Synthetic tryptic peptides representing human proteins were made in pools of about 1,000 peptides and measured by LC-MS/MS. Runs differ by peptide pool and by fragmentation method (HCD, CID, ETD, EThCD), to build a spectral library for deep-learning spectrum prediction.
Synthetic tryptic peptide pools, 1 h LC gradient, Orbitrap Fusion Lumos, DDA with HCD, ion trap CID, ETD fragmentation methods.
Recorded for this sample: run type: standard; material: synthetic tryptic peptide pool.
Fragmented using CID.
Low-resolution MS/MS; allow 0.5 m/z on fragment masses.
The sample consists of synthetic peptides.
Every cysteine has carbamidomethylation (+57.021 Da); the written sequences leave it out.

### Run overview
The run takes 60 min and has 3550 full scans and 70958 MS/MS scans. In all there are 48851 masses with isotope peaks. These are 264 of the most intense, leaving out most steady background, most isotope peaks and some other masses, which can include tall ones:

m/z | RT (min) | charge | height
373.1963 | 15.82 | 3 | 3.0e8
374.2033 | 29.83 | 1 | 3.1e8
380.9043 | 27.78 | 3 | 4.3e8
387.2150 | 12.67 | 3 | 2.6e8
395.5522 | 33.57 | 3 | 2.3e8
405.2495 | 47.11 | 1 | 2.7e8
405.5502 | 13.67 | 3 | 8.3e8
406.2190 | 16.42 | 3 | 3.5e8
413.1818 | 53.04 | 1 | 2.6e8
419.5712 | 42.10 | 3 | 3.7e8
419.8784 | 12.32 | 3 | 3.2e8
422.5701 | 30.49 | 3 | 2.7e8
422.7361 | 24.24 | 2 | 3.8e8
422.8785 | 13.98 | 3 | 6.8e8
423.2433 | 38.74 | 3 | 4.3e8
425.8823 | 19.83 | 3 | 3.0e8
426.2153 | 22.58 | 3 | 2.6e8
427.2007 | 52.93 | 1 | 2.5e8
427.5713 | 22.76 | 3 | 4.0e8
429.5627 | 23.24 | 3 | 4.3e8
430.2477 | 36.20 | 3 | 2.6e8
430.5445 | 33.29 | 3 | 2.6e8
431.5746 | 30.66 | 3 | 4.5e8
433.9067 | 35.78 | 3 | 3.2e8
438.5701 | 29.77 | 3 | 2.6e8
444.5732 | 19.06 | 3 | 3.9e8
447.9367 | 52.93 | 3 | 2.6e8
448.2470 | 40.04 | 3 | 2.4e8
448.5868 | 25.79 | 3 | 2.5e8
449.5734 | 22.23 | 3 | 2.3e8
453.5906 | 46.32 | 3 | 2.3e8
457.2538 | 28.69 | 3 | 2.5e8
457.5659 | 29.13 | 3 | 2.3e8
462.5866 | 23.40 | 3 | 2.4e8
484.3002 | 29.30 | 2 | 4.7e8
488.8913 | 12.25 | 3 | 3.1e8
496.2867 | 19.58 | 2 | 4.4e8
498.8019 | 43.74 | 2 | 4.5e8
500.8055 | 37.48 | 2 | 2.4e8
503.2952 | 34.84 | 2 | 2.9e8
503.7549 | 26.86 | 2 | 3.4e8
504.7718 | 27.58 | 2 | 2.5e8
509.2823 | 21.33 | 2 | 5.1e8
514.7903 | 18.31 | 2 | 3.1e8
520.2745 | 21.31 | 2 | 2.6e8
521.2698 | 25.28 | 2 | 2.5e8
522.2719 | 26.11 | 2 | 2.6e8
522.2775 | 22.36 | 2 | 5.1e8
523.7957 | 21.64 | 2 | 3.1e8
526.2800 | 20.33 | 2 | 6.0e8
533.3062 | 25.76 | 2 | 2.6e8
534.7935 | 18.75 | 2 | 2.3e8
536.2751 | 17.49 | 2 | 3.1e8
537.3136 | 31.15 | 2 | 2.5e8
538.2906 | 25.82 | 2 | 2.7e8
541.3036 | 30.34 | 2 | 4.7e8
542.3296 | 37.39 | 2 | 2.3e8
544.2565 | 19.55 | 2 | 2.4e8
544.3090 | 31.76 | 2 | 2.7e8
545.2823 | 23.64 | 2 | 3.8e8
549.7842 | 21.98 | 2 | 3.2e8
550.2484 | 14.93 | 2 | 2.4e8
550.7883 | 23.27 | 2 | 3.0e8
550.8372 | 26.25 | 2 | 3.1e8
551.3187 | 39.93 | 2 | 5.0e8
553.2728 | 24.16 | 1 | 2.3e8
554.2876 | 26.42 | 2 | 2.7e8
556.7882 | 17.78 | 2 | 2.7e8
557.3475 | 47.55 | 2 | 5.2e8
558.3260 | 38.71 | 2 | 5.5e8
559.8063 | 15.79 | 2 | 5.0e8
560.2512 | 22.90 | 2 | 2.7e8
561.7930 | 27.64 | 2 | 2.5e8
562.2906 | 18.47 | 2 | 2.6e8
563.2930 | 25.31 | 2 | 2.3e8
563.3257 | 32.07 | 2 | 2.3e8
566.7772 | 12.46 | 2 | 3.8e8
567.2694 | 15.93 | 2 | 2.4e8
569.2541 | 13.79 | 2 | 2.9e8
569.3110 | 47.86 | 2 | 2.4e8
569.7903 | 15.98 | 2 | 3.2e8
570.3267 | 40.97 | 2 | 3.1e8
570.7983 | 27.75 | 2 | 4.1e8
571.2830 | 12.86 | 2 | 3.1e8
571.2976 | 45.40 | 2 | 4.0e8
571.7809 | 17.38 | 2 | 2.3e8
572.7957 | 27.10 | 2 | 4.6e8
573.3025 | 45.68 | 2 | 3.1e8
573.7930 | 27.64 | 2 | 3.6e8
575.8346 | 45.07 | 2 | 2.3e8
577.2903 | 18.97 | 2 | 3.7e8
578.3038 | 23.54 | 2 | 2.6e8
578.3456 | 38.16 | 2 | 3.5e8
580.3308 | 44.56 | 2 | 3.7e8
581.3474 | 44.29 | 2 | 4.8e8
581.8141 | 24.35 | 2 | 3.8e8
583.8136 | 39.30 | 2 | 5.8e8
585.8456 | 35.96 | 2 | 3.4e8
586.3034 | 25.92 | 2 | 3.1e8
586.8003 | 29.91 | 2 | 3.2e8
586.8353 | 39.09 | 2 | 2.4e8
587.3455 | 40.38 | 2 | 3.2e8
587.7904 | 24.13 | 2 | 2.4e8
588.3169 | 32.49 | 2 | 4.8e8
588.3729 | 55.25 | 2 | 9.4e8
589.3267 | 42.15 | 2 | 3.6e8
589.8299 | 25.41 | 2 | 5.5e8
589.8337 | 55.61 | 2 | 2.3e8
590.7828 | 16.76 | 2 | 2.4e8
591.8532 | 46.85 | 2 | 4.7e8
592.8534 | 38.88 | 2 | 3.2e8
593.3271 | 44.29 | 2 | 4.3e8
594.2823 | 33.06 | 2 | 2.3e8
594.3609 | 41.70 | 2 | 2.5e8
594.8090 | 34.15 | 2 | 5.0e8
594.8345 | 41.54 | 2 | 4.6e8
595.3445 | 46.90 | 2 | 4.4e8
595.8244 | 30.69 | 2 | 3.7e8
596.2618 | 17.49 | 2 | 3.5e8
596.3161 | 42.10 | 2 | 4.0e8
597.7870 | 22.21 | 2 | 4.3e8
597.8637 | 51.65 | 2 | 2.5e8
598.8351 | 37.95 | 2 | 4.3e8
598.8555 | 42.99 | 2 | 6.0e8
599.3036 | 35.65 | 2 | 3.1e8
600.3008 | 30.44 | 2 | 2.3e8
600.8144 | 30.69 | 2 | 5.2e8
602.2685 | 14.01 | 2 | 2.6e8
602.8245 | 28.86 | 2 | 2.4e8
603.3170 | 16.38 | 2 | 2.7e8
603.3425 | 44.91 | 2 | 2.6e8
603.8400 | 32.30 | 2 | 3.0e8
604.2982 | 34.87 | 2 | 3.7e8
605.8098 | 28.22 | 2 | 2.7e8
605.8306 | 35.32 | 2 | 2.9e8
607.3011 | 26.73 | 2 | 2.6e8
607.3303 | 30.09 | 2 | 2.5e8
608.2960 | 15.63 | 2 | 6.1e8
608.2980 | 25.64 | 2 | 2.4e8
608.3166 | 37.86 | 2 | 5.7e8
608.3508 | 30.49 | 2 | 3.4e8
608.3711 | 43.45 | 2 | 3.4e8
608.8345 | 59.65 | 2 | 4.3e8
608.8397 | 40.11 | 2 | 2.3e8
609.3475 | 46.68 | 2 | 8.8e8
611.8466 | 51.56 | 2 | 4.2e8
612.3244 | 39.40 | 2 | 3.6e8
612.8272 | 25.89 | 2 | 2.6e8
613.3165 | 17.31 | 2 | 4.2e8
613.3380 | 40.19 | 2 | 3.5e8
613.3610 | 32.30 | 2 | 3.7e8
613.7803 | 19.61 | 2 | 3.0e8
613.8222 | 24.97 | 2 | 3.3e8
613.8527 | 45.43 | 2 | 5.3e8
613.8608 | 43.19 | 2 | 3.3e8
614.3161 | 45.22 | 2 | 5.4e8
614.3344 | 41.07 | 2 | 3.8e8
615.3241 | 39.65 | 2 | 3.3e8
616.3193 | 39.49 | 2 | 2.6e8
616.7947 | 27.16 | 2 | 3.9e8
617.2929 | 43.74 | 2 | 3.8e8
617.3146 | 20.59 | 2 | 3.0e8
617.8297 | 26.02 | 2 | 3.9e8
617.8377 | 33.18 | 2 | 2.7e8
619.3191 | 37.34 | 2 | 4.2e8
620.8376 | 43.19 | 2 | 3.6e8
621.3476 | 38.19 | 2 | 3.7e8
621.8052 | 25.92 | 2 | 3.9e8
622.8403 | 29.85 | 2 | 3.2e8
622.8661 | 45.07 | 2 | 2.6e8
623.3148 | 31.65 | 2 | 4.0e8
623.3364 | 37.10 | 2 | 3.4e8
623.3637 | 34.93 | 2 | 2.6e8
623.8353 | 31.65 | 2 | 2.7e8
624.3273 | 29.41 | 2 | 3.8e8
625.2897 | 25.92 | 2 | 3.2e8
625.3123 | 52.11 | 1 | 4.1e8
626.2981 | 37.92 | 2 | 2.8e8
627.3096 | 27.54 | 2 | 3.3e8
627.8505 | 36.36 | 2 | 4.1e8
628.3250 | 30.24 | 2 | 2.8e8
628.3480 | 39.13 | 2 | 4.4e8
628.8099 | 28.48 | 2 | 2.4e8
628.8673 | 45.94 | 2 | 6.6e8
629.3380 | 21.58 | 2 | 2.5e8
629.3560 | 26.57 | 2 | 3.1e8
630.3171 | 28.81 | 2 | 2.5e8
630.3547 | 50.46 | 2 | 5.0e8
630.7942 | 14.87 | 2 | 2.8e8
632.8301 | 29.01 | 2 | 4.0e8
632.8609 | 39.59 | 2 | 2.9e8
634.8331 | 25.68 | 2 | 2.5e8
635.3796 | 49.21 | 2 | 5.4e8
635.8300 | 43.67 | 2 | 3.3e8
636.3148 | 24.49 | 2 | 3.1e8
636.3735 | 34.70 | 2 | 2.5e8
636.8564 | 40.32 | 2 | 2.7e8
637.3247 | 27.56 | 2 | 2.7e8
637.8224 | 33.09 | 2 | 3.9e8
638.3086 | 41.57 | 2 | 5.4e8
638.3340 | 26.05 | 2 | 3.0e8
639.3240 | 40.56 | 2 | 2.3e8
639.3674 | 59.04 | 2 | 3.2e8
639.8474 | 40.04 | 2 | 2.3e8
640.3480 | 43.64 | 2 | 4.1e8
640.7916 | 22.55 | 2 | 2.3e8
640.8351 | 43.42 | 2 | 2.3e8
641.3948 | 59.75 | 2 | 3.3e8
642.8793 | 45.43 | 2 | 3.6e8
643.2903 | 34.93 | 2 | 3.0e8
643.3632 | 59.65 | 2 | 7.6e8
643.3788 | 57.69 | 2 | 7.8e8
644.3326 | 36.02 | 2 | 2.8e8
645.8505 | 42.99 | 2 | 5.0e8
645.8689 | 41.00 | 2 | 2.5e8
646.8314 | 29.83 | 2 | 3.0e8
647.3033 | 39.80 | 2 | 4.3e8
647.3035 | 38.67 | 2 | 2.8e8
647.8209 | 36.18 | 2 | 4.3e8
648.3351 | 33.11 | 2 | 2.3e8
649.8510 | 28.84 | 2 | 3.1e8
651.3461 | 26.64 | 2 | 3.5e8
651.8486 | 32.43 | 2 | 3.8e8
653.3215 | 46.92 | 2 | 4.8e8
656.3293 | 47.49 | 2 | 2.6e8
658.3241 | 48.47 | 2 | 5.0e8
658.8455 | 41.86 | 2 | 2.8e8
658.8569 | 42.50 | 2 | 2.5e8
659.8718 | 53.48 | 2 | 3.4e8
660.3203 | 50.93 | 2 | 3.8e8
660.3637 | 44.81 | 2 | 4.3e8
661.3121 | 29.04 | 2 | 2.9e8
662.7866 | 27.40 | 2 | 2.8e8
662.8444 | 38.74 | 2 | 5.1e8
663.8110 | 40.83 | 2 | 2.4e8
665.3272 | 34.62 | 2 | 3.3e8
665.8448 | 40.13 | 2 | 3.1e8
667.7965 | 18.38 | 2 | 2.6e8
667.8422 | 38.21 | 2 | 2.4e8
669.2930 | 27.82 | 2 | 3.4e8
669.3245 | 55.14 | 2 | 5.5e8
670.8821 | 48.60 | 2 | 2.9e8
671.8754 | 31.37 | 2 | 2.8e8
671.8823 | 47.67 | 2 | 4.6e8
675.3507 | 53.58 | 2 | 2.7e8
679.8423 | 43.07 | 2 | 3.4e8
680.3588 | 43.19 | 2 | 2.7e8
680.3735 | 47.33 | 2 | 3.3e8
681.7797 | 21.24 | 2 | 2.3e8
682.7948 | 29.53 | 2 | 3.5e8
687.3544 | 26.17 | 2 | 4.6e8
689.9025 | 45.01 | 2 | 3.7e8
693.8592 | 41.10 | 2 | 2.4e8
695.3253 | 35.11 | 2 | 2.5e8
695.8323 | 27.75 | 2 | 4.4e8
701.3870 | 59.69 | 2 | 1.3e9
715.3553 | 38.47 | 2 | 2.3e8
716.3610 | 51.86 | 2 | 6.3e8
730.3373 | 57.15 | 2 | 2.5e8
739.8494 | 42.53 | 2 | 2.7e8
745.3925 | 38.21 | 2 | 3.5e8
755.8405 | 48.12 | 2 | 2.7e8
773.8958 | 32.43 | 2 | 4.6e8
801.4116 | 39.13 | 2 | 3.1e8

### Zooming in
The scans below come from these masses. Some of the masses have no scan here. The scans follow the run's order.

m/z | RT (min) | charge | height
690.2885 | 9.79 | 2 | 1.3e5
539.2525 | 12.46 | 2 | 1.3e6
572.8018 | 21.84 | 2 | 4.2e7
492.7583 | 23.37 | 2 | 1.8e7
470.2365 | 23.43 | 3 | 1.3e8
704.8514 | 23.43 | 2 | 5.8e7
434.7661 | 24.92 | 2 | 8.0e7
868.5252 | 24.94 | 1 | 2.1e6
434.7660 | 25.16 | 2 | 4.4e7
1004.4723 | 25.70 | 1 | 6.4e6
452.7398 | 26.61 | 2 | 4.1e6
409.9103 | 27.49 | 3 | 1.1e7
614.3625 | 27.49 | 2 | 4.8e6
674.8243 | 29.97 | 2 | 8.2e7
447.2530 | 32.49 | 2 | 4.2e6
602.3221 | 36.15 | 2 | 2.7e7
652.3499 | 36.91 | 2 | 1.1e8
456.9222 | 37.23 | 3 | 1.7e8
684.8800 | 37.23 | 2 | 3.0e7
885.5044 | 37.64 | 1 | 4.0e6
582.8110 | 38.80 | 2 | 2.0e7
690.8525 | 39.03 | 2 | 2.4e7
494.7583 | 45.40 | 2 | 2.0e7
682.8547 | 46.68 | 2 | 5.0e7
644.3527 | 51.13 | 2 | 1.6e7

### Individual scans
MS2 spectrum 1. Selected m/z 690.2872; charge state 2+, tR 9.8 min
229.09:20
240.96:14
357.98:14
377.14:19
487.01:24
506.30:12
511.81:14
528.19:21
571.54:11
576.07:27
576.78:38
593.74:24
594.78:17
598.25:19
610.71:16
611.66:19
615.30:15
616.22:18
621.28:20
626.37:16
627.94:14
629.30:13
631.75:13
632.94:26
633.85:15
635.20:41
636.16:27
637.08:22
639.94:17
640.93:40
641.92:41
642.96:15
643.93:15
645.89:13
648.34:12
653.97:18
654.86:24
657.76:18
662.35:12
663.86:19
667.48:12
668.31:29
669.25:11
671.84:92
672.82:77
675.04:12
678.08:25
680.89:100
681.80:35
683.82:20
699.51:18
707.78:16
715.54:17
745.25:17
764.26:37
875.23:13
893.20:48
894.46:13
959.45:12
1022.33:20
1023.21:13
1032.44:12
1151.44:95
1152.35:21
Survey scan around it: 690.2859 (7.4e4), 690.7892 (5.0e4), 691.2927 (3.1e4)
Annotation: parent-H2O(2+) 680.89, y(9) 1151.44, y(7) 893.20, y(5) 635.20, y(10)(2+) 640.93, y(6) 764.26, b(4) 487.01, y(9) 13C 1152.35, y(8) 1022.33, b(2) 229.09, y(3) 377.14, b(5)-H2O 598.25, b(5) 616.22, b(6) 745.25, b(3) 357.98, y(8)(2+) 511.81, y(8) 13C 1023.21, y(4) 506.30
Peptide: VEEEEEEETEK
Confidence: very strong

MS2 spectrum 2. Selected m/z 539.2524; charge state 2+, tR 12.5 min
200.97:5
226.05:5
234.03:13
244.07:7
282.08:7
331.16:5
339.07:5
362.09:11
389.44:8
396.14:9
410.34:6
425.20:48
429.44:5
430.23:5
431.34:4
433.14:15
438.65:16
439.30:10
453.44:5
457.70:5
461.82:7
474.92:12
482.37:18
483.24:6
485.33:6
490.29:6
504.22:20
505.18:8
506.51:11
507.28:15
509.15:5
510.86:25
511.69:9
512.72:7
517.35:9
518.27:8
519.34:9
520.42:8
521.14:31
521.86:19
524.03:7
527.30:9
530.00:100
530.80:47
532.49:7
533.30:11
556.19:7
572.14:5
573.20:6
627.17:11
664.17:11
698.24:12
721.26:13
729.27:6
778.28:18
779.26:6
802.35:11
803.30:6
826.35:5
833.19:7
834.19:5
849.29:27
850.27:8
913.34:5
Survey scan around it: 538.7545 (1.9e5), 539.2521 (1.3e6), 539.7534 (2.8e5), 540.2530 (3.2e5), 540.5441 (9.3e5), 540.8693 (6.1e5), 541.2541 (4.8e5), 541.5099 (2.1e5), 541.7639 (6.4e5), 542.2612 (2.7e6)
Annotation: parent-H2O(2+) 530.00, y(9)(2+) 425.20, y(9) 849.29, y(5) 504.22, y(8) 778.28, y(4) 433.14, y(2) 234.03, y(7) 721.26, y(10)(2+) 474.92, b(8)-H2O 698.24, y(6) 664.17, b(7)-H2O 627.17, y(3) 362.09, b(5)-H2O 396.14, y(5) 13C 505.18, y(9) 13C 850.27, b(3)-H2O 282.08, b(6)-H2O 556.19, y(8) 13C 779.26, b(9)-H2O 826.35, b(4)-H2O 339.07, a(2) 200.97, b(10)-H2O 913.34
Peptide: EVAGGCAAQSK
Confidence: very strong

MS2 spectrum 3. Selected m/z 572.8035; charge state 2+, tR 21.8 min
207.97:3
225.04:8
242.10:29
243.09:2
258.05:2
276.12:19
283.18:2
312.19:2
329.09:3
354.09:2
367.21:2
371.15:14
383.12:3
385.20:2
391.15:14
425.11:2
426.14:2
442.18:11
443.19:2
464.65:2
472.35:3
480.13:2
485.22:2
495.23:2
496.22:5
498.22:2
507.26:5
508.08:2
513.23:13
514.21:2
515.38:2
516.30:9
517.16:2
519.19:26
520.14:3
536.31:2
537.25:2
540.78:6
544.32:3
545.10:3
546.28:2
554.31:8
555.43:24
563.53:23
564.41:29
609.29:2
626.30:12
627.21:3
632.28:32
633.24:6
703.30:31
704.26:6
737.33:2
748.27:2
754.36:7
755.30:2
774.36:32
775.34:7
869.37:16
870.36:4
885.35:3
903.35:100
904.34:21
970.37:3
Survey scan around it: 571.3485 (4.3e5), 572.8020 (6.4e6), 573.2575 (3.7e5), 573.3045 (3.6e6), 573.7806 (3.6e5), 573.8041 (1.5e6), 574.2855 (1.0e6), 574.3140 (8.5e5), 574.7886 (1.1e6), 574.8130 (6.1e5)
Annotation: y(8) 903.35, y(5) 632.28, y(7) 774.36, y(6) 703.30, b(2) 242.10, y(4) 519.19, parent-H2O(2+) 563.53, y(8) 13C 904.34, y(2) 276.12, b(8) 869.37, b(3) 371.15, y(3) 391.15, b(5) 513.23, b(6) 626.30, b(4) 442.18, y(9)(2+) 516.30, b(2)-NH3 225.04, b(7) 754.36, y(7) 13C 775.34, y(5) 13C 633.24, y(6) 13C 704.26, b(5)-NH3 496.22, b(8) 13C 870.36, y(4) 13C 520.14, y(8)-H2O 885.35, b(9) 970.37, b(6) 13C 627.21, b(5)-H2O 495.23, b(6)-NH3 609.29, b(4)-NH3 425.11, b(5) 13C 514.21, a(5) 485.22, b(3)-NH3 354.09, y(2)-H2O 258.05, b(7)-NH3 737.33, b(4) 13C 443.19, b(7) 13C 755.30
Peptide: LQEAALQDTR
Confidence: very strong

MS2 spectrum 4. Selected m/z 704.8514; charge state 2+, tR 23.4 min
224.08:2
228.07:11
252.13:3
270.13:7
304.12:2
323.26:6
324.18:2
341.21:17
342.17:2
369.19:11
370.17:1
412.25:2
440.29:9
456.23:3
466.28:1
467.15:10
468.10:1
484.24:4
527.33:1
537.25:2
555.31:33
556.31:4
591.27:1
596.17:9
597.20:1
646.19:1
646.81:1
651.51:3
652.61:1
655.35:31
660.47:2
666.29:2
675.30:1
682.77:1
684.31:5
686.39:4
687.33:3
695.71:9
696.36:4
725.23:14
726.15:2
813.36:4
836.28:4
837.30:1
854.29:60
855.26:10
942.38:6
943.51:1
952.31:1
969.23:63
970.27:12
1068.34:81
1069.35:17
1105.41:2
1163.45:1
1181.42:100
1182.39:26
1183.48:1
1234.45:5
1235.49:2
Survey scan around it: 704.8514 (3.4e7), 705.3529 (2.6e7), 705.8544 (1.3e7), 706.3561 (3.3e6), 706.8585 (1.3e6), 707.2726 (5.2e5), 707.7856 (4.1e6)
Annotation: y(9) 1181.42, y(8) 1068.34, y(7) 969.23, y(6) 854.29, b(5) 555.31, y(10)(2+) 655.35, y(9) 13C 1182.39, b(3) 341.21, y(8) 13C 1069.35, y(5) 725.23, y(7) 13C 970.27, b(2) 228.07, y(6) 13C 855.26, y(3) 467.15, parent-H2O(2+) 695.71, y(4) 596.17, b(4) 440.29, b(8) 942.38, b(3)-H2O 323.26, b(10) 1234.45, b(6) 684.31, b(5) 13C 556.31, b(7) 813.36, y(6)-H2O 836.28, b(9) 1105.41, y(5) 13C 726.15, y(2) 304.12, b(10) 13C 1235.49, y(3) 13C 468.10, b(8) 13C 943.51, y(4) 13C 597.20
Peptide: VKIVDEEEYER
Confidence: very strong

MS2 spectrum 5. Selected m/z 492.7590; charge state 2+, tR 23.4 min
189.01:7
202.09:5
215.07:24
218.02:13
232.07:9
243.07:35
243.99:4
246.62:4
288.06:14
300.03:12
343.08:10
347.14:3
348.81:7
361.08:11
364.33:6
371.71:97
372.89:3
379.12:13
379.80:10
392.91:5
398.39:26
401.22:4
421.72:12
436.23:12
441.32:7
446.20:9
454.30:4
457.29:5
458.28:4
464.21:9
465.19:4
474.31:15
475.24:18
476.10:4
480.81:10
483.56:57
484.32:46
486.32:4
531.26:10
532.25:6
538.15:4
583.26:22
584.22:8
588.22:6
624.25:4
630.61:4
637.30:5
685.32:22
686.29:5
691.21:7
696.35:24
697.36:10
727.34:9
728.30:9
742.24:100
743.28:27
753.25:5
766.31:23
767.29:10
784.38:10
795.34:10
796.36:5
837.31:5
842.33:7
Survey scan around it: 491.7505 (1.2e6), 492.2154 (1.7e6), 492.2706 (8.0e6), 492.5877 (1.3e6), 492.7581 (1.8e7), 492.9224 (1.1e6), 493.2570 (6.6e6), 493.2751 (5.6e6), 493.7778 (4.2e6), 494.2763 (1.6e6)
Annotation: y(8) 742.24, y(8)(2+) 371.71, parent-H2O(2+) 483.56, b(2) 243.07, y(8) 13C 743.28, a(2) or y(2)-NH3 215.07, y(7) 685.32, y(4) 474.31, b(4)-H2O 379.12, b(3) 300.03, y(9)(2+) or b(5)-H2O 436.23, y(3) 361.08, y(3)-H2O or y(7)(2+) 343.08, y(5) 531.26, y(2) 232.07, y(6) 588.22, y(7) 13C 686.29, b(8) 753.25, b(5) 454.30, b(7) 624.25
Peptide: LEGPGGLEGR
Confidence: very strong

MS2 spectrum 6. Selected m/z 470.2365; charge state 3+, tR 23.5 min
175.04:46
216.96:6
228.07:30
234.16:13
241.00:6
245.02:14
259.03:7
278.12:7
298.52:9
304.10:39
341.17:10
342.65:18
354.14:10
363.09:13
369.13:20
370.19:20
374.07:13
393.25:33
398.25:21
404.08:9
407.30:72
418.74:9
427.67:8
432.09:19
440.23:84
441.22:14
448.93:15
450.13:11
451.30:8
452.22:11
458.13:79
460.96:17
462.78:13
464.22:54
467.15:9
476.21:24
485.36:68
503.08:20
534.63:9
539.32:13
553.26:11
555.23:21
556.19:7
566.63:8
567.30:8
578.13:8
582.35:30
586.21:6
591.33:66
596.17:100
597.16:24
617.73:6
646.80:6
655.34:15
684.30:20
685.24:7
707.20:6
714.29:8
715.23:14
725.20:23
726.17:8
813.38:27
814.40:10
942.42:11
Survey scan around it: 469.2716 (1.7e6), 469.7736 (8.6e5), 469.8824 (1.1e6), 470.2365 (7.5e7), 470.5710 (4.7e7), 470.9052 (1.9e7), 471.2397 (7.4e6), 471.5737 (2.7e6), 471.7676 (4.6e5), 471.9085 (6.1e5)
The same neutral mass as scan 4, in a different charge state and at about the same time. Recurring here: scan 4's b(6), b(7), b(8), y(2), y(3), y(4), y(5) and y(10)(2+).
Annotation: y(4) 596.17, b(4) 440.23, b(7)(2+) 407.30, y(7)(2+) 485.36, y(9)(2+) 591.33, parent-H2O(3+) 464.22, y(1) 175.04, y(2) 304.10, y(9)-H2O(2+) 582.35, b(2) 228.07, b(7) 813.38, y(4) 13C 597.16, y(5) 725.20, b(7)-H2O(2+) 398.25, b(5) 555.23, b(6) 684.30, b(6)(2+) 342.65, y(10)(2+) 655.34, b(4) 13C 441.22, y(5)(2+) 363.09, b(8)-H2O(2+) 462.78, y(3)(2+) 234.16, b(9)(2+) 553.26, b(8) 942.42, b(7) 13C 814.40, b(3) 341.17, y(8)(2+) 534.63, y(3) 467.15, y(4)(2+) 298.52, y(5) 13C 726.17, y(4)-H2O 578.13, y(6)(2+) 427.67, b(5) 13C 556.19, b(6) 13C 685.24, b(5)(2+) 278.12, b(10)(2+) 617.73, y(5)-H2O 707.20
Peptide: VKIVDEEEYER
Confidence: very strong

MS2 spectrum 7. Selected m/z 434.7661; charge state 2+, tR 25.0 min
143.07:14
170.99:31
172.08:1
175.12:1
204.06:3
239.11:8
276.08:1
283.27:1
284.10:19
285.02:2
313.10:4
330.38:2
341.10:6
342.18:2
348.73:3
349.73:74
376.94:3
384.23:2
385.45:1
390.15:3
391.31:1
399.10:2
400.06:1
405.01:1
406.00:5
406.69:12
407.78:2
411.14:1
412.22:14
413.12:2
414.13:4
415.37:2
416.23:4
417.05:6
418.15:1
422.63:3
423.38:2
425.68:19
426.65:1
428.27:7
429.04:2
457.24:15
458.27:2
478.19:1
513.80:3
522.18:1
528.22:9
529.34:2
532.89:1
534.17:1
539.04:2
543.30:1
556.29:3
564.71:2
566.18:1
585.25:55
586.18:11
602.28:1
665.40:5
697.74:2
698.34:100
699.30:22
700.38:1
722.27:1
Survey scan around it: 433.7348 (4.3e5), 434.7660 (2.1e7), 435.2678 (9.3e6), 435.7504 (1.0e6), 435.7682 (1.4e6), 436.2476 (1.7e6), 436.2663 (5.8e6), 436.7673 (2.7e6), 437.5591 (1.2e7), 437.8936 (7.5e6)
Annotation: y(8) 698.34, y(8)(2+) 349.73, y(7) 585.25, b(2) 170.99, y(8) 13C 699.30, b(3) 284.10, parent-H2O(2+) 425.68, y(5) 457.24, b(5) 412.22, a(2) 143.07, y(7) 13C 586.18, y(6) 528.22, b(4) 341.10, b(8) 665.40, a(4) 313.10, y(2) 204.06, b(5) 13C 413.12, y(9)(2+) 399.10, y(5) 13C 458.27, y(6) 13C 529.34
Peptide: AVLGAPGVGK
Confidence: very strong

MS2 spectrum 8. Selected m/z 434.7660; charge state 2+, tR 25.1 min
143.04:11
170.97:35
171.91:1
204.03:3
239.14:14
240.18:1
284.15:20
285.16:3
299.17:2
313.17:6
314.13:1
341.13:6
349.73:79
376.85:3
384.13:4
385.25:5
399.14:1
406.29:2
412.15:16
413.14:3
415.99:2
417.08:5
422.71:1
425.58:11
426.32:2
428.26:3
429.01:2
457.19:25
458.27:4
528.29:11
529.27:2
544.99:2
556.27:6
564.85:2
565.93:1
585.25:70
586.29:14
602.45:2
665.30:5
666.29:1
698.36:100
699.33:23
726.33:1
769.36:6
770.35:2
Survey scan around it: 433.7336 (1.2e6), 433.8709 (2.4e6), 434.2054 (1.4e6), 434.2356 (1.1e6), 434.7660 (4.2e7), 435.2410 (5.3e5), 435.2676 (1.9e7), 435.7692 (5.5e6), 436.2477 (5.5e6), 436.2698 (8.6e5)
Same precursor as scan 7 and at about the same time. Shared peaks include scan 7's b(5), b(8), y(2), y(5), y(6), y(7), y(8) and y(8)(2+).
Annotation: y(8) 698.36, y(8)(2+) 349.73, y(7) 585.25, b(2) 170.97, y(5) 457.19, y(8) 13C 699.33, b(3) 284.15, b(5) 412.15, y(7) 13C 586.29, a(2) 143.04, y(6) 528.29, parent-H2O(2+) 425.58, a(4) 313.17, b(4) 341.13, b(8) 665.30, a(5) 384.13, y(5) 13C 458.27, y(2) 204.03, b(5) 13C 413.14, y(6) 13C 529.27, b(8) 13C 666.29
Peptide: AVLGAPGVGK
Confidence: very strong

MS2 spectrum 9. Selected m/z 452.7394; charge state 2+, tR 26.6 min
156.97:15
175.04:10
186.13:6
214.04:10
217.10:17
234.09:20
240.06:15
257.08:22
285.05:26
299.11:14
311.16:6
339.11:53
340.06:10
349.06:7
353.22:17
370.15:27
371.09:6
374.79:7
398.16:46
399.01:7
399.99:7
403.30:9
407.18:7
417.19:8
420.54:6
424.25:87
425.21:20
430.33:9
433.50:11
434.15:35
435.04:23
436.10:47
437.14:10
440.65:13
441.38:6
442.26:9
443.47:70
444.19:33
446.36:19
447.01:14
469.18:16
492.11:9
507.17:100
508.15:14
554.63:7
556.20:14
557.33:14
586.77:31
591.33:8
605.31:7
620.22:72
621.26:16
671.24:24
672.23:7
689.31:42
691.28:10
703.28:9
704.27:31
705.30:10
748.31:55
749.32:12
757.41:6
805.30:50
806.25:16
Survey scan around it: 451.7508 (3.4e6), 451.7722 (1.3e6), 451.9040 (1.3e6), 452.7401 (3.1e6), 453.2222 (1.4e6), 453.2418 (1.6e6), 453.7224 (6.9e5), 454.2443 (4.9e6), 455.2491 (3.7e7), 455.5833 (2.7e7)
Annotation: y(5) 507.17, y(6) 620.22, parent-H2O(2+) 443.47, y(8) 748.31, y(9) 805.30, y(4) 436.10, b(5) 398.16, a(5) 370.15, b(4) 285.05, b(8) 671.24, a(4) 257.08, y(2) 234.09, y(6) 13C 621.26, b(6) 469.18, y(9) 13C 806.25, b(2) 156.97, y(5) 13C 508.15, b(7) 556.20, y(8) 13C 749.32, b(3) 214.04, y(4) 13C 437.14, y(7) 691.28, y(9)(2+) 403.30, b(5) 13C 399.01, y(3) 349.06, b(8) 13C 672.23, y(8)(2+) 374.79, a(3) 186.13
Peptide: VGGALASDSK
Confidence: very strong

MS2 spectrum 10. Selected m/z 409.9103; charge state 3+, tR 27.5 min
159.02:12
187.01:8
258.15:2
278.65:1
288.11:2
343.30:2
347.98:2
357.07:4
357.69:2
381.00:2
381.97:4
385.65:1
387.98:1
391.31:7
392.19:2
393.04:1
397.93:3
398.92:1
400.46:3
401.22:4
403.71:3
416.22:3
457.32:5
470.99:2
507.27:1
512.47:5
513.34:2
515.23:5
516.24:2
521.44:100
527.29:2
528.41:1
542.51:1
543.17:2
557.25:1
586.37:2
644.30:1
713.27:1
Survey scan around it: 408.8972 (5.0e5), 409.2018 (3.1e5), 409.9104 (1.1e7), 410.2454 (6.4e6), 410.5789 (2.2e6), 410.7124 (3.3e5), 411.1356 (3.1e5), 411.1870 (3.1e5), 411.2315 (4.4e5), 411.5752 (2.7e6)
Annotation: y(8)(2+) 521.44, a(2) 159.02, b(2) 187.01, y(4) 515.23, y(7)(2+) 457.32, b(6)(2+) 357.07, y(3) 416.22, y(4) 13C 516.24
Peptide: SVQRLEVQLR
Confidence: very strong

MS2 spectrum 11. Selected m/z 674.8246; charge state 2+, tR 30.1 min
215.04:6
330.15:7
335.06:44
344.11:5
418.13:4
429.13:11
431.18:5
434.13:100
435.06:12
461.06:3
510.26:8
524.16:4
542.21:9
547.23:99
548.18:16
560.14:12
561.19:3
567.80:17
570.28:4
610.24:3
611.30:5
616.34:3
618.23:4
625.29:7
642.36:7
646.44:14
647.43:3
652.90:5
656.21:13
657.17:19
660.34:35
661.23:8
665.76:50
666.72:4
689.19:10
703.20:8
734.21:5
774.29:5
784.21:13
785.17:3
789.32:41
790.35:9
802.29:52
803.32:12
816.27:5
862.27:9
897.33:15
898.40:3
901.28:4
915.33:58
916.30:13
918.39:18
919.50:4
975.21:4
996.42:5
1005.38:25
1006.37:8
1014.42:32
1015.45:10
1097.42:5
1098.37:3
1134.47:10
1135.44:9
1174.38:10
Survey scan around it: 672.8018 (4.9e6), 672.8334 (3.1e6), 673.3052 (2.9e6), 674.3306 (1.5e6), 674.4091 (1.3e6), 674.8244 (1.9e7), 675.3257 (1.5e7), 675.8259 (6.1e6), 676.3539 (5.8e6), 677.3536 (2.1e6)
Annotation: y(3) 434.13, y(4) 547.23, b(8) 915.33, b(7) 802.29, parent-H2O(2+) 665.76, y(2) 335.06, y(6) 789.32, y(5) 660.34, b(9) 1014.42, y(8) 1005.38, y(7) 918.39, y(9)(2+) 567.80, y(4) 13C 548.18, b(8)-H2O 897.33, b(8) 13C 916.30, b(7)-H2O 784.21, y(3) 13C 435.06, b(7) 13C 803.32, b(5) 560.14, b(10) 1174.38, b(9) 13C 1015.45, b(6) 689.19, y(9) 1134.47, y(6) 13C 790.35, b(5)-H2O 542.21, y(8) 13C 1006.37, y(5)-H2O 642.36, y(10)(2+) 625.29, b(2) 215.04, b(9)-H2O 996.42, a(7) 774.29, b(4) 431.18, b(3) 344.11, y(7)-NH3 901.28, y(7) 13C 919.50, b(8)-H2O 13C 898.40, b(7)-H2O 13C 785.17, b(5) 13C 561.19
Peptide: VDESEEIIVCR
Confidence: very strong

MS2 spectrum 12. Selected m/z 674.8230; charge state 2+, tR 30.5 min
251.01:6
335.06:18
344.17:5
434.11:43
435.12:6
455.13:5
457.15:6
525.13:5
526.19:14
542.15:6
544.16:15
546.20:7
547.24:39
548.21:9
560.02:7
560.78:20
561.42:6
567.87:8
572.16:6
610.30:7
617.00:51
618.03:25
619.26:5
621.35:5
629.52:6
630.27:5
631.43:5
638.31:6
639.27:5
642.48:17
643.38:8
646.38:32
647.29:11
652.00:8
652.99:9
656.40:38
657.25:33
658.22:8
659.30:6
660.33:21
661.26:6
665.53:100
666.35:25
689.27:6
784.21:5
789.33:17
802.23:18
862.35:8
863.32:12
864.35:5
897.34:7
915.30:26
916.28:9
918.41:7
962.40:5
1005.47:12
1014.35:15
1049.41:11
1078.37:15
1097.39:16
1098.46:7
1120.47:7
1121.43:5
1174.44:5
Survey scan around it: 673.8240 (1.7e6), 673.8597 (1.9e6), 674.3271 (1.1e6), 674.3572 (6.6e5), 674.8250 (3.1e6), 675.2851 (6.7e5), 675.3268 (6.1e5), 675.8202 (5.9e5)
The same precursor as scan 11 and at about the same time. The peaks in common include scan 11's y(2), y(3), y(4), y(5), y(6), y(7), y(8) and y(9)(2+).
Annotation: parent-H2O(2+) 665.53, y(3) 434.11, y(4) 547.24, b(8) 915.30, y(5) 660.33, y(2) 335.06, b(7) 802.23, y(6) 789.33, b(9) 1014.35, y(8) 1005.47, b(8) 13C 916.28, y(4) 13C 548.21, y(9)(2+) 567.87, b(8)-H2O 897.34, y(7) 918.41, b(5) 560.02, y(3) 13C 435.12, b(5)-H2O 542.15, b(6) 689.27, b(3) 344.17, b(10) 1174.44, b(7)-H2O 784.21
Peptide: VDESEEIIVCR
Confidence: very strong

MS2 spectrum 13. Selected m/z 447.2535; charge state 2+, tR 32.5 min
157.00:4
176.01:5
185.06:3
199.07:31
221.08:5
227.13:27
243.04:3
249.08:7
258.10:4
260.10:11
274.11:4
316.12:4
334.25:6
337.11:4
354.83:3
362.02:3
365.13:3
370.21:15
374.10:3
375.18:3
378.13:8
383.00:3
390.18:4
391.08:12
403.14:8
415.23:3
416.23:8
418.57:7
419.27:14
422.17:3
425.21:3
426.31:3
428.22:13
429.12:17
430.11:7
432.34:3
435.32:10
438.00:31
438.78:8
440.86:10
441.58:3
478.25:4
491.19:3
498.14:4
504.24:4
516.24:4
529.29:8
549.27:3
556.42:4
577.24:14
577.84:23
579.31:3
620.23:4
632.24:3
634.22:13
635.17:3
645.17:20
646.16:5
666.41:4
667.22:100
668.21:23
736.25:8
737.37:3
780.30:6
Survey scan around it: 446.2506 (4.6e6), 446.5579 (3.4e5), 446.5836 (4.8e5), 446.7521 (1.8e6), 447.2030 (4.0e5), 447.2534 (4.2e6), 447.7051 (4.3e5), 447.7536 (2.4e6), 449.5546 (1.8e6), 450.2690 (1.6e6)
Annotation: y(5) 667.22, parent-H2O(2+) 438.00, a(2) 199.07, b(2) 227.13, y(5) 13C 668.21, b(5) 634.22, y(2) 260.10, y(6) 780.30, y(4) 504.24, b(3) 390.18, y(3) 375.18, b(5) 13C 635.17
Peptide: ILYEDLK
Confidence: very strong

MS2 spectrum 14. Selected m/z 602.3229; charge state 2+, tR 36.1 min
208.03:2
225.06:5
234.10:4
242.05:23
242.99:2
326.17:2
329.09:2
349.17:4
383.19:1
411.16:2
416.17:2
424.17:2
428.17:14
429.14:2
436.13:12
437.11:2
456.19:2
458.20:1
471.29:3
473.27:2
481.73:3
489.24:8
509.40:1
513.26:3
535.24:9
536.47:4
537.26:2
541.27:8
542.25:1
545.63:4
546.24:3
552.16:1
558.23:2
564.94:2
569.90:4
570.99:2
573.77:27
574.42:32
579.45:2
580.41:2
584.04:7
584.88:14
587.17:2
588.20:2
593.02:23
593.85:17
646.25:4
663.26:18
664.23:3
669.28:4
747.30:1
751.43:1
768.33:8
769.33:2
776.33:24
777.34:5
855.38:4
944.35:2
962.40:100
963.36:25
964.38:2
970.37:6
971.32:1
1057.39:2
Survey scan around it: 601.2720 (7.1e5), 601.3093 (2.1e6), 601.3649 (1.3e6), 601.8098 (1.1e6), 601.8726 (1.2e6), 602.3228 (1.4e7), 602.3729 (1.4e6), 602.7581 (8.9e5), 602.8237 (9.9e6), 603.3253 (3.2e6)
Annotation: y(8) 962.40, y(8) 13C 963.36, y(7) 776.33, b(2) 242.05, parent-H2O(2+) 593.02, y(6) 663.26, b(3) 428.17, y(4) 436.13, y(5) 535.24, b(4) 541.27, b(6) 768.33, b(8) 970.37, b(2)-NH3 225.06, y(7) 13C 777.34, y(9)(2+) 545.63, y(2) 234.10, y(3) 349.17, b(5) 669.28, y(6)-NH3 646.25, b(7) 855.38, y(6) 13C 664.23, y(8)(2+) 481.73, a(4) 513.26, b(3) 13C 429.14, y(4) 13C 437.11, b(6) 13C 769.33, b(4) 13C 542.25, b(8) 13C 971.32
Peptide: LQWIQVSDSK
Confidence: very strong

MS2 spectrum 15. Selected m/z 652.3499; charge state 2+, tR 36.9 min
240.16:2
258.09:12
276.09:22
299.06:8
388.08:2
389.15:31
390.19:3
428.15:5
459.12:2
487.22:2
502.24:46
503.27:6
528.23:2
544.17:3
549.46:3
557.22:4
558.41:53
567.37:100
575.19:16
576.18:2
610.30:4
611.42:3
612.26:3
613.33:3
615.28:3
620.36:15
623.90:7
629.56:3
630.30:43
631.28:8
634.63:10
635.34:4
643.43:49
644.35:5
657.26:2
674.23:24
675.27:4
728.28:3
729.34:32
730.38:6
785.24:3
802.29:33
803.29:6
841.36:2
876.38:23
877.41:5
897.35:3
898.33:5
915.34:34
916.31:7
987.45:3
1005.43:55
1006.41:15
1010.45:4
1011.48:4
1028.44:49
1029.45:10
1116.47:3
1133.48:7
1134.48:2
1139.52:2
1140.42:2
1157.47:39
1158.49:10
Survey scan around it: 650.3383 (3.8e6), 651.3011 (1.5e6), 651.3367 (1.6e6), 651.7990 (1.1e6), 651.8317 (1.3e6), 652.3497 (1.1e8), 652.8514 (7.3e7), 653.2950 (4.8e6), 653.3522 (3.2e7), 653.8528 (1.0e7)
Annotation: y(9)(2+) 567.37, y(8) 1005.43, b(9) 1028.44, parent-H2O(2+) 643.43, y(4) 502.24, y(5) 630.30, b(10) 1157.47, b(8) 915.34, b(7) 802.29, y(6) 729.34, y(3) 389.15, b(6) 674.23, y(7) 876.38, y(2) 276.09, b(5) 575.19, y(8) 13C 1006.41, y(2)-H2O 258.09, b(9) 13C 1029.45, b(10) 13C 1158.49, b(3) 299.06, y(5) 13C 631.28, y(10)(2+) 623.90, b(8) 13C 916.31, y(9) 1133.48, b(7) 13C 803.29, y(6) 13C 730.38, b(4) 428.15, y(7) 13C 877.41, b(8)-NH3 898.33, b(5)-H2O 557.22, b(6) 13C 675.27, b(9)-H2O 1010.45, b(7)-NH3 785.24, y(5)-H2O 612.26, y(3) 13C 390.19, y(9)-NH3 1116.47, y(8)-H2O 987.45, b(8)-H2O 897.35, b(10)-NH3 1140.42, b(5) 13C 576.18, y(9) 13C 1134.48, b(10)-H2O 1139.52
Peptide: GLQEM[Oxidation]VQLLEK
Confidence: very strong

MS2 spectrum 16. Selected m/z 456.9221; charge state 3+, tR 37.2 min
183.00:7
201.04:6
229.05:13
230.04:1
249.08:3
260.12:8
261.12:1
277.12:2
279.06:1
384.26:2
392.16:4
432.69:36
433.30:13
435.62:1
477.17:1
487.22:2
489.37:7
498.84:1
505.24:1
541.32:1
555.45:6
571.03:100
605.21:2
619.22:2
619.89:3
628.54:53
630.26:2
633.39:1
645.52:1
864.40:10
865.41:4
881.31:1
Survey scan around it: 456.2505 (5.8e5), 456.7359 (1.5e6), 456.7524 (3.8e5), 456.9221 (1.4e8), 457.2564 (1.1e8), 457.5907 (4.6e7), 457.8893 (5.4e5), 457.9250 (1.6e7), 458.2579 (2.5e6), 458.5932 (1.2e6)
Annotation: y(9)(2+) 571.03, y(10)(2+) 628.54, y(7)(2+) 432.69, b(2) 229.05, y(7) 864.40, y(2) 260.12, y(8)(2+) 489.37, b(9)(2+) 555.45, a(2) 201.04, y(7) 13C 865.41, b(3) 392.16, b(4) 505.24
Peptide: LDYIPHQLELK
Confidence: very strong

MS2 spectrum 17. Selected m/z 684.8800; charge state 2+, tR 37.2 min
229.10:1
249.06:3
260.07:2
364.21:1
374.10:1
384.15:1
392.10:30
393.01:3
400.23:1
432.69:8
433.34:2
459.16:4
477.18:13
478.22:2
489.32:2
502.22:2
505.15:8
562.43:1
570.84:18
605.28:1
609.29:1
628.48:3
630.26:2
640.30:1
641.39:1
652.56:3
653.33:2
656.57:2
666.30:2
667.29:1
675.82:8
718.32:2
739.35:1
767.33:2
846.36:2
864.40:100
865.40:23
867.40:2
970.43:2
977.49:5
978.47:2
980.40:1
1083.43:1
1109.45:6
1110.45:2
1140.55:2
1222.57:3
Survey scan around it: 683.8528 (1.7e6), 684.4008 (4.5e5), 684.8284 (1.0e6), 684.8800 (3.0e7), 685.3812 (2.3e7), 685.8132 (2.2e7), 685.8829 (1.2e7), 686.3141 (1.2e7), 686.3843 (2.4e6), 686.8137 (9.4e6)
The same neutral mass as scan 16, at another charge and at about the same time. Shared peaks include that scan's b(3), b(4), y(2), y(7), y(7)(2+), y(8)(2+), y(9)(2+) and y(10)(2+).
Annotation: y(7) 864.40, b(3) 392.10, y(7) 13C 865.40, y(9)(2+) 570.84, a(4) 477.18, y(7)(2+) 432.69, b(4) 505.15, parent-H2O(2+) 675.82, b(9) 1109.45, y(8) 977.49, b(3) 13C 393.01, b(10) 1222.57, y(10)(2+) 628.48, y(6) 767.33, b(9) 13C 1110.45, y(2) 260.07, y(5) 630.26, b(7) 867.40, y(8)(2+) 489.32, y(8) 13C 978.47, y(4) 502.22, b(8) 980.40, b(3)-H2O 374.10
Peptide: LDYIPHQLELK
Confidence: very strong

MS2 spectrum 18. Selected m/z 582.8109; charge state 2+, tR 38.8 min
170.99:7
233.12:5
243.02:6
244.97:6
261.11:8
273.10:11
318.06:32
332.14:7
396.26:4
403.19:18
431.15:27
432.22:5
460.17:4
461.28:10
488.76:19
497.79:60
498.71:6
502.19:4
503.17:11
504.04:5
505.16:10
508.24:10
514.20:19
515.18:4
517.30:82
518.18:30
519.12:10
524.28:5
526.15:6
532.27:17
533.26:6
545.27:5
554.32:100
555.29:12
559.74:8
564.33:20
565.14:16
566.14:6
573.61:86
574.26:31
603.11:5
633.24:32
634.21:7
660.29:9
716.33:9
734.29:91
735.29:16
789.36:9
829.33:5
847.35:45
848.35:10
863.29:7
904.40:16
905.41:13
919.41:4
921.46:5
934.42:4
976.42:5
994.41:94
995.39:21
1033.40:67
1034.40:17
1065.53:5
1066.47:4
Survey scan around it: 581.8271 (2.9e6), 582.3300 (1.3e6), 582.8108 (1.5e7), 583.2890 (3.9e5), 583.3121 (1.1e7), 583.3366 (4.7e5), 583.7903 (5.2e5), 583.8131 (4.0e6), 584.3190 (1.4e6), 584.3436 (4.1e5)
Annotation: y(8) 994.41, y(6) 734.29, parent-H2O(2+) 573.61, b(9)(2+) 517.30, b(9) 1033.40, y(8)(2+) 497.79, y(7) 847.35, y(5) 633.24, b(3) 318.06, b(4) 431.15, y(8) 13C 995.39, y(8)-H2O(2+) 488.76, b(5)-H2O 514.20, a(4) 403.19, b(9) 13C 1034.40, b(5) 532.27, y(6) 13C 735.29, b(8) 904.40, y(4) 505.16, y(7) 13C 848.35, b(7) 789.36, y(6)-H2O 716.33, b(6) 660.29, y(2) 261.11, y(5) 13C 634.21, b(2) 170.99, y(2)-H2O 243.02, y(9) 1065.53, y(8)-H2O 976.42, y(7)-H2O 829.33, b(4) 13C 432.22, y(9) 13C 1066.47, b(5)-H2O 13C 515.18
Peptide: VAFLTKEDEL
Confidence: very strong

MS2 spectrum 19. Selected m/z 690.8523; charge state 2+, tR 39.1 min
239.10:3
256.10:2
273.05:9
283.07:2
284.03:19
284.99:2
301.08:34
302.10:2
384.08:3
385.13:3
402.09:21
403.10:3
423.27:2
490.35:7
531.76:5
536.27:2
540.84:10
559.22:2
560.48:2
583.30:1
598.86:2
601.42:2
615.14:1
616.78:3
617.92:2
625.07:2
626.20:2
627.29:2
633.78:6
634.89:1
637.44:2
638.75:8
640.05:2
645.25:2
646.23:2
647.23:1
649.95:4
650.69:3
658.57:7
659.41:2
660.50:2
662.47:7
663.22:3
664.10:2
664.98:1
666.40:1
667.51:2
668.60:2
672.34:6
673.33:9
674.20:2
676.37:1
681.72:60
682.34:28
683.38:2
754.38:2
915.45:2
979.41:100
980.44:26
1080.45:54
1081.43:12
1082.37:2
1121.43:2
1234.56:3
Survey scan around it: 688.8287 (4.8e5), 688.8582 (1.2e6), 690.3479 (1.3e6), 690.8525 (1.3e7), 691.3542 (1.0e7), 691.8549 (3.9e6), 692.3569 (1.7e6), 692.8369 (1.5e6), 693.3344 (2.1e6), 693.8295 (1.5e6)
Annotation: y(8) 979.41, parent-H2O(2+) 681.72, y(9) 1080.45, b(2) 301.08, y(8) 13C 980.44, b(3) 402.09, b(2)-NH3 284.03, y(9) 13C 1081.43, y(9)(2+) 540.84, a(2) 273.05, y(8)(2+) 490.35, y(10)(2+) 633.78, y(9)-H2O(2+) 531.76, b(10) 1234.56, b(3)-H2O 384.08, b(3) 13C 403.10, b(2)-H2O 283.07, y(6) 754.38, y(4) 536.27, b(9) 1121.43
Peptide: NWTPQAM[Oxidation]LYLK
Confidence: very strong

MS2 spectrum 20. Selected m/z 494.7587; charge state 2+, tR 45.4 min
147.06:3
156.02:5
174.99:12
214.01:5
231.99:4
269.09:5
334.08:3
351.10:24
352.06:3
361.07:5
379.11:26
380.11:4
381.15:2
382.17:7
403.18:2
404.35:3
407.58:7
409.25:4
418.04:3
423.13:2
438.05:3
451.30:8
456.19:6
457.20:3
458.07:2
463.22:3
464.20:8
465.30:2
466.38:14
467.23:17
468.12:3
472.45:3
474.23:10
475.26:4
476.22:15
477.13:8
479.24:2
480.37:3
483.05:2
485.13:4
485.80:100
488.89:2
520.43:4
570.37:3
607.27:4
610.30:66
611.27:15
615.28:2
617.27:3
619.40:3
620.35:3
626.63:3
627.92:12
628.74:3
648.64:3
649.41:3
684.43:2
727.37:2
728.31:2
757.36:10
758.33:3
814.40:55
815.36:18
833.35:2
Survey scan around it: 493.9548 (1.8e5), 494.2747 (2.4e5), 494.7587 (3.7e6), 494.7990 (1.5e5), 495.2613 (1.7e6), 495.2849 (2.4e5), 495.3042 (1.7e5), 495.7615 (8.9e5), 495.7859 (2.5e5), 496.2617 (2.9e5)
Annotation: parent-H2O(2+) 485.80, y(5) 610.30, y(7) 814.40, b(4) 379.11, a(4) 351.10, y(5) 13C 611.27, b(2) 174.99, b(5)-H2O 474.23, y(6) 757.36, a(5) 464.20, y(3) 382.17, y(1) 156.02, b(4)-H2O 361.07, b(3)-H2O 214.01, y(2) 269.09, b(4) 13C 380.11, b(3) 231.99, b(6) 607.27, b(5)-H2O 13C 475.26, y(6) 13C 758.33, a(2) 147.06, y(4)-H2O 479.24, b(8) 833.35
Peptide: SSGFIDLLH
Confidence: very strong

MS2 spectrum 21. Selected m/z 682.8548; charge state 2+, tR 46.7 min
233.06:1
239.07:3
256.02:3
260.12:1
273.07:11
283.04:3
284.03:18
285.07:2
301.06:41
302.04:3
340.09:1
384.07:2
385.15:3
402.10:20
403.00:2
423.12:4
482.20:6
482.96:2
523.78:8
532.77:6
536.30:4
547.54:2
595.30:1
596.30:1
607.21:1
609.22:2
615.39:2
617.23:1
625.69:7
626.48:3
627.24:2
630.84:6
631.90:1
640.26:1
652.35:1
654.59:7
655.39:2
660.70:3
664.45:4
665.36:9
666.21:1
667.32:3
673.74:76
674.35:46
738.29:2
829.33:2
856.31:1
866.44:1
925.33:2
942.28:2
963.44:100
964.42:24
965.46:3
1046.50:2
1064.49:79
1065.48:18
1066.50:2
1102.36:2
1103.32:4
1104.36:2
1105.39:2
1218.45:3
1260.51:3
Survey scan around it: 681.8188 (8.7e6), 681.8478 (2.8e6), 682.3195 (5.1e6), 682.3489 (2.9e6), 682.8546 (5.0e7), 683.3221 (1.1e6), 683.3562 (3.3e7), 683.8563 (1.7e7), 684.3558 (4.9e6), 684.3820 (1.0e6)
Relative to scan 19, this peptide measures about 16.00 Da lighter. Recurring here: scan 19's b(2), b(3) and y(4). Moved by the same mass, divided by the ion's charge: that scan's b(10) to 1218.45, y(8) to 963.44, y(9) to 1064.49, y(9)(2+) to 532.77, y(10)(2+) to 625.69.
Annotation: y(8) 963.44, y(9) 1064.49, parent-H2O(2+) 673.74, b(2) 301.06, y(8) 13C 964.42, b(3) 402.10, y(9) 13C 1065.48, b(2)-NH3 284.03, a(2) 273.07, y(9)-H2O(2+) 523.78, y(10)(2+) 625.69, y(9)(2+) 532.77, y(3) 423.12, y(4) 536.30, b(2)-H2O 283.04, b(10) 1218.45, y(5) 667.32, b(3)-NH3 385.15, b(3)-H2O 384.07, b(8)-NH3 925.33, b(8) 942.28, b(3) 13C 403.00, b(7) 829.33, b(5)-H2O 609.22, y(2) 260.12
Peptide: NWTPQAMLYLK
Confidence: very strong

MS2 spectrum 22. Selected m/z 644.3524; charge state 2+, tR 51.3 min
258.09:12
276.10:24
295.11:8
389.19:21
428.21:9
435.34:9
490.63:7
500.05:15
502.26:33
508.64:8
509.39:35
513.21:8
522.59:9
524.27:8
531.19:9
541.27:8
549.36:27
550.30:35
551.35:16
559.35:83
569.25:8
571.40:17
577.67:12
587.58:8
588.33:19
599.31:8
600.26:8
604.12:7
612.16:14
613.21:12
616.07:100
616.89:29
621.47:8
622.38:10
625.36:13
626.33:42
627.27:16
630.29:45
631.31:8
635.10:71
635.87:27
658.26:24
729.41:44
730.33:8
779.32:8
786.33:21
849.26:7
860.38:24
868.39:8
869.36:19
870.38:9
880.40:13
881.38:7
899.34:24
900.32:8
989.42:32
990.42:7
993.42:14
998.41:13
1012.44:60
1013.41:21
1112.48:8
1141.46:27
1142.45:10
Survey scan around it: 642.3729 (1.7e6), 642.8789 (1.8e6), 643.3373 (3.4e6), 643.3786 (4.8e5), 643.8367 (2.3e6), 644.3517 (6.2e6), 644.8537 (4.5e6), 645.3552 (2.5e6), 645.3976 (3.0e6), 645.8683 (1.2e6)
Compared with scan 15, this peptide measures about 16.00 Da lighter. Shared peaks include that scan's b(4), y(2), y(3), y(4), y(5) and y(6). Shifted by that mass: scan 15's b(6) to 658.26, b(7) to 786.33, b(8) to 899.34, b(9) to 1012.44, b(10) to 1141.46.
Annotation: y(10)(2+) 616.07, y(9)(2+) or b(5) 559.35, parent-H2O(2+) 635.10, b(9) 1012.44, y(5) 630.29, y(6) 729.41, y(4) 502.26, y(8) 989.42, b(10) 1141.46, y(2) 276.10, b(8) 899.34, b(6) 658.26, y(7) 860.38, b(7) 786.33, y(3) 389.19, b(9) 13C 1013.41, y(2)-H2O 258.09, b(10) 13C 1142.45, a(5) 531.19, b(4) 428.21, y(6) 13C 730.33, b(8) 13C 900.32, b(5)-H2O 541.27, y(5) 13C 631.31, y(8) 13C 990.42
Peptide: GLQEMVQLLEK
Confidence: very strong

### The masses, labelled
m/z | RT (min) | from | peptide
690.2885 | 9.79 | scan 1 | VEEEEEEETEK
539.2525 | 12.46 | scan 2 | EVAGGCAAQSK
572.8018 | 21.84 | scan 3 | LQEAALQDTR
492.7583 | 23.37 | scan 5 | LEGPGGLEGR
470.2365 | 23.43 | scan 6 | VKIVDEEEYER
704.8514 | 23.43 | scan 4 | VKIVDEEEYER
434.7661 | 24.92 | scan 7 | AVLGAPGVGK
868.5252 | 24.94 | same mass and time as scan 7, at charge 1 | AVLGAPGVGK
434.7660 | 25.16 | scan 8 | AVLGAPGVGK
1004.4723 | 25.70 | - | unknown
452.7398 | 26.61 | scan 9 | VGGALASDSK
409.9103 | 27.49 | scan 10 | SVQRLEVQLR
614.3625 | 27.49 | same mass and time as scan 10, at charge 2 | SVQRLEVQLR
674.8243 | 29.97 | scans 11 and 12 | VDESEEIIVCR
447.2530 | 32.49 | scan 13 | ILYEDLK
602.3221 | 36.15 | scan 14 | LQWIQVSDSK
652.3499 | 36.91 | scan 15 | GLQEM[Oxidation]VQLLEK
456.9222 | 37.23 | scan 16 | LDYIPHQLELK
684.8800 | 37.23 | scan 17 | LDYIPHQLELK
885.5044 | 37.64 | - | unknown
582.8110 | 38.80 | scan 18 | VAFLTKEDEL
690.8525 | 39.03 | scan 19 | NWTPQAM[Oxidation]LYLK
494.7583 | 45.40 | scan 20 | SSGFIDLLH
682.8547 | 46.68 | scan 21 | NWTPQAMLYLK
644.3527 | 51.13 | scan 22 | GLQEMVQLLEK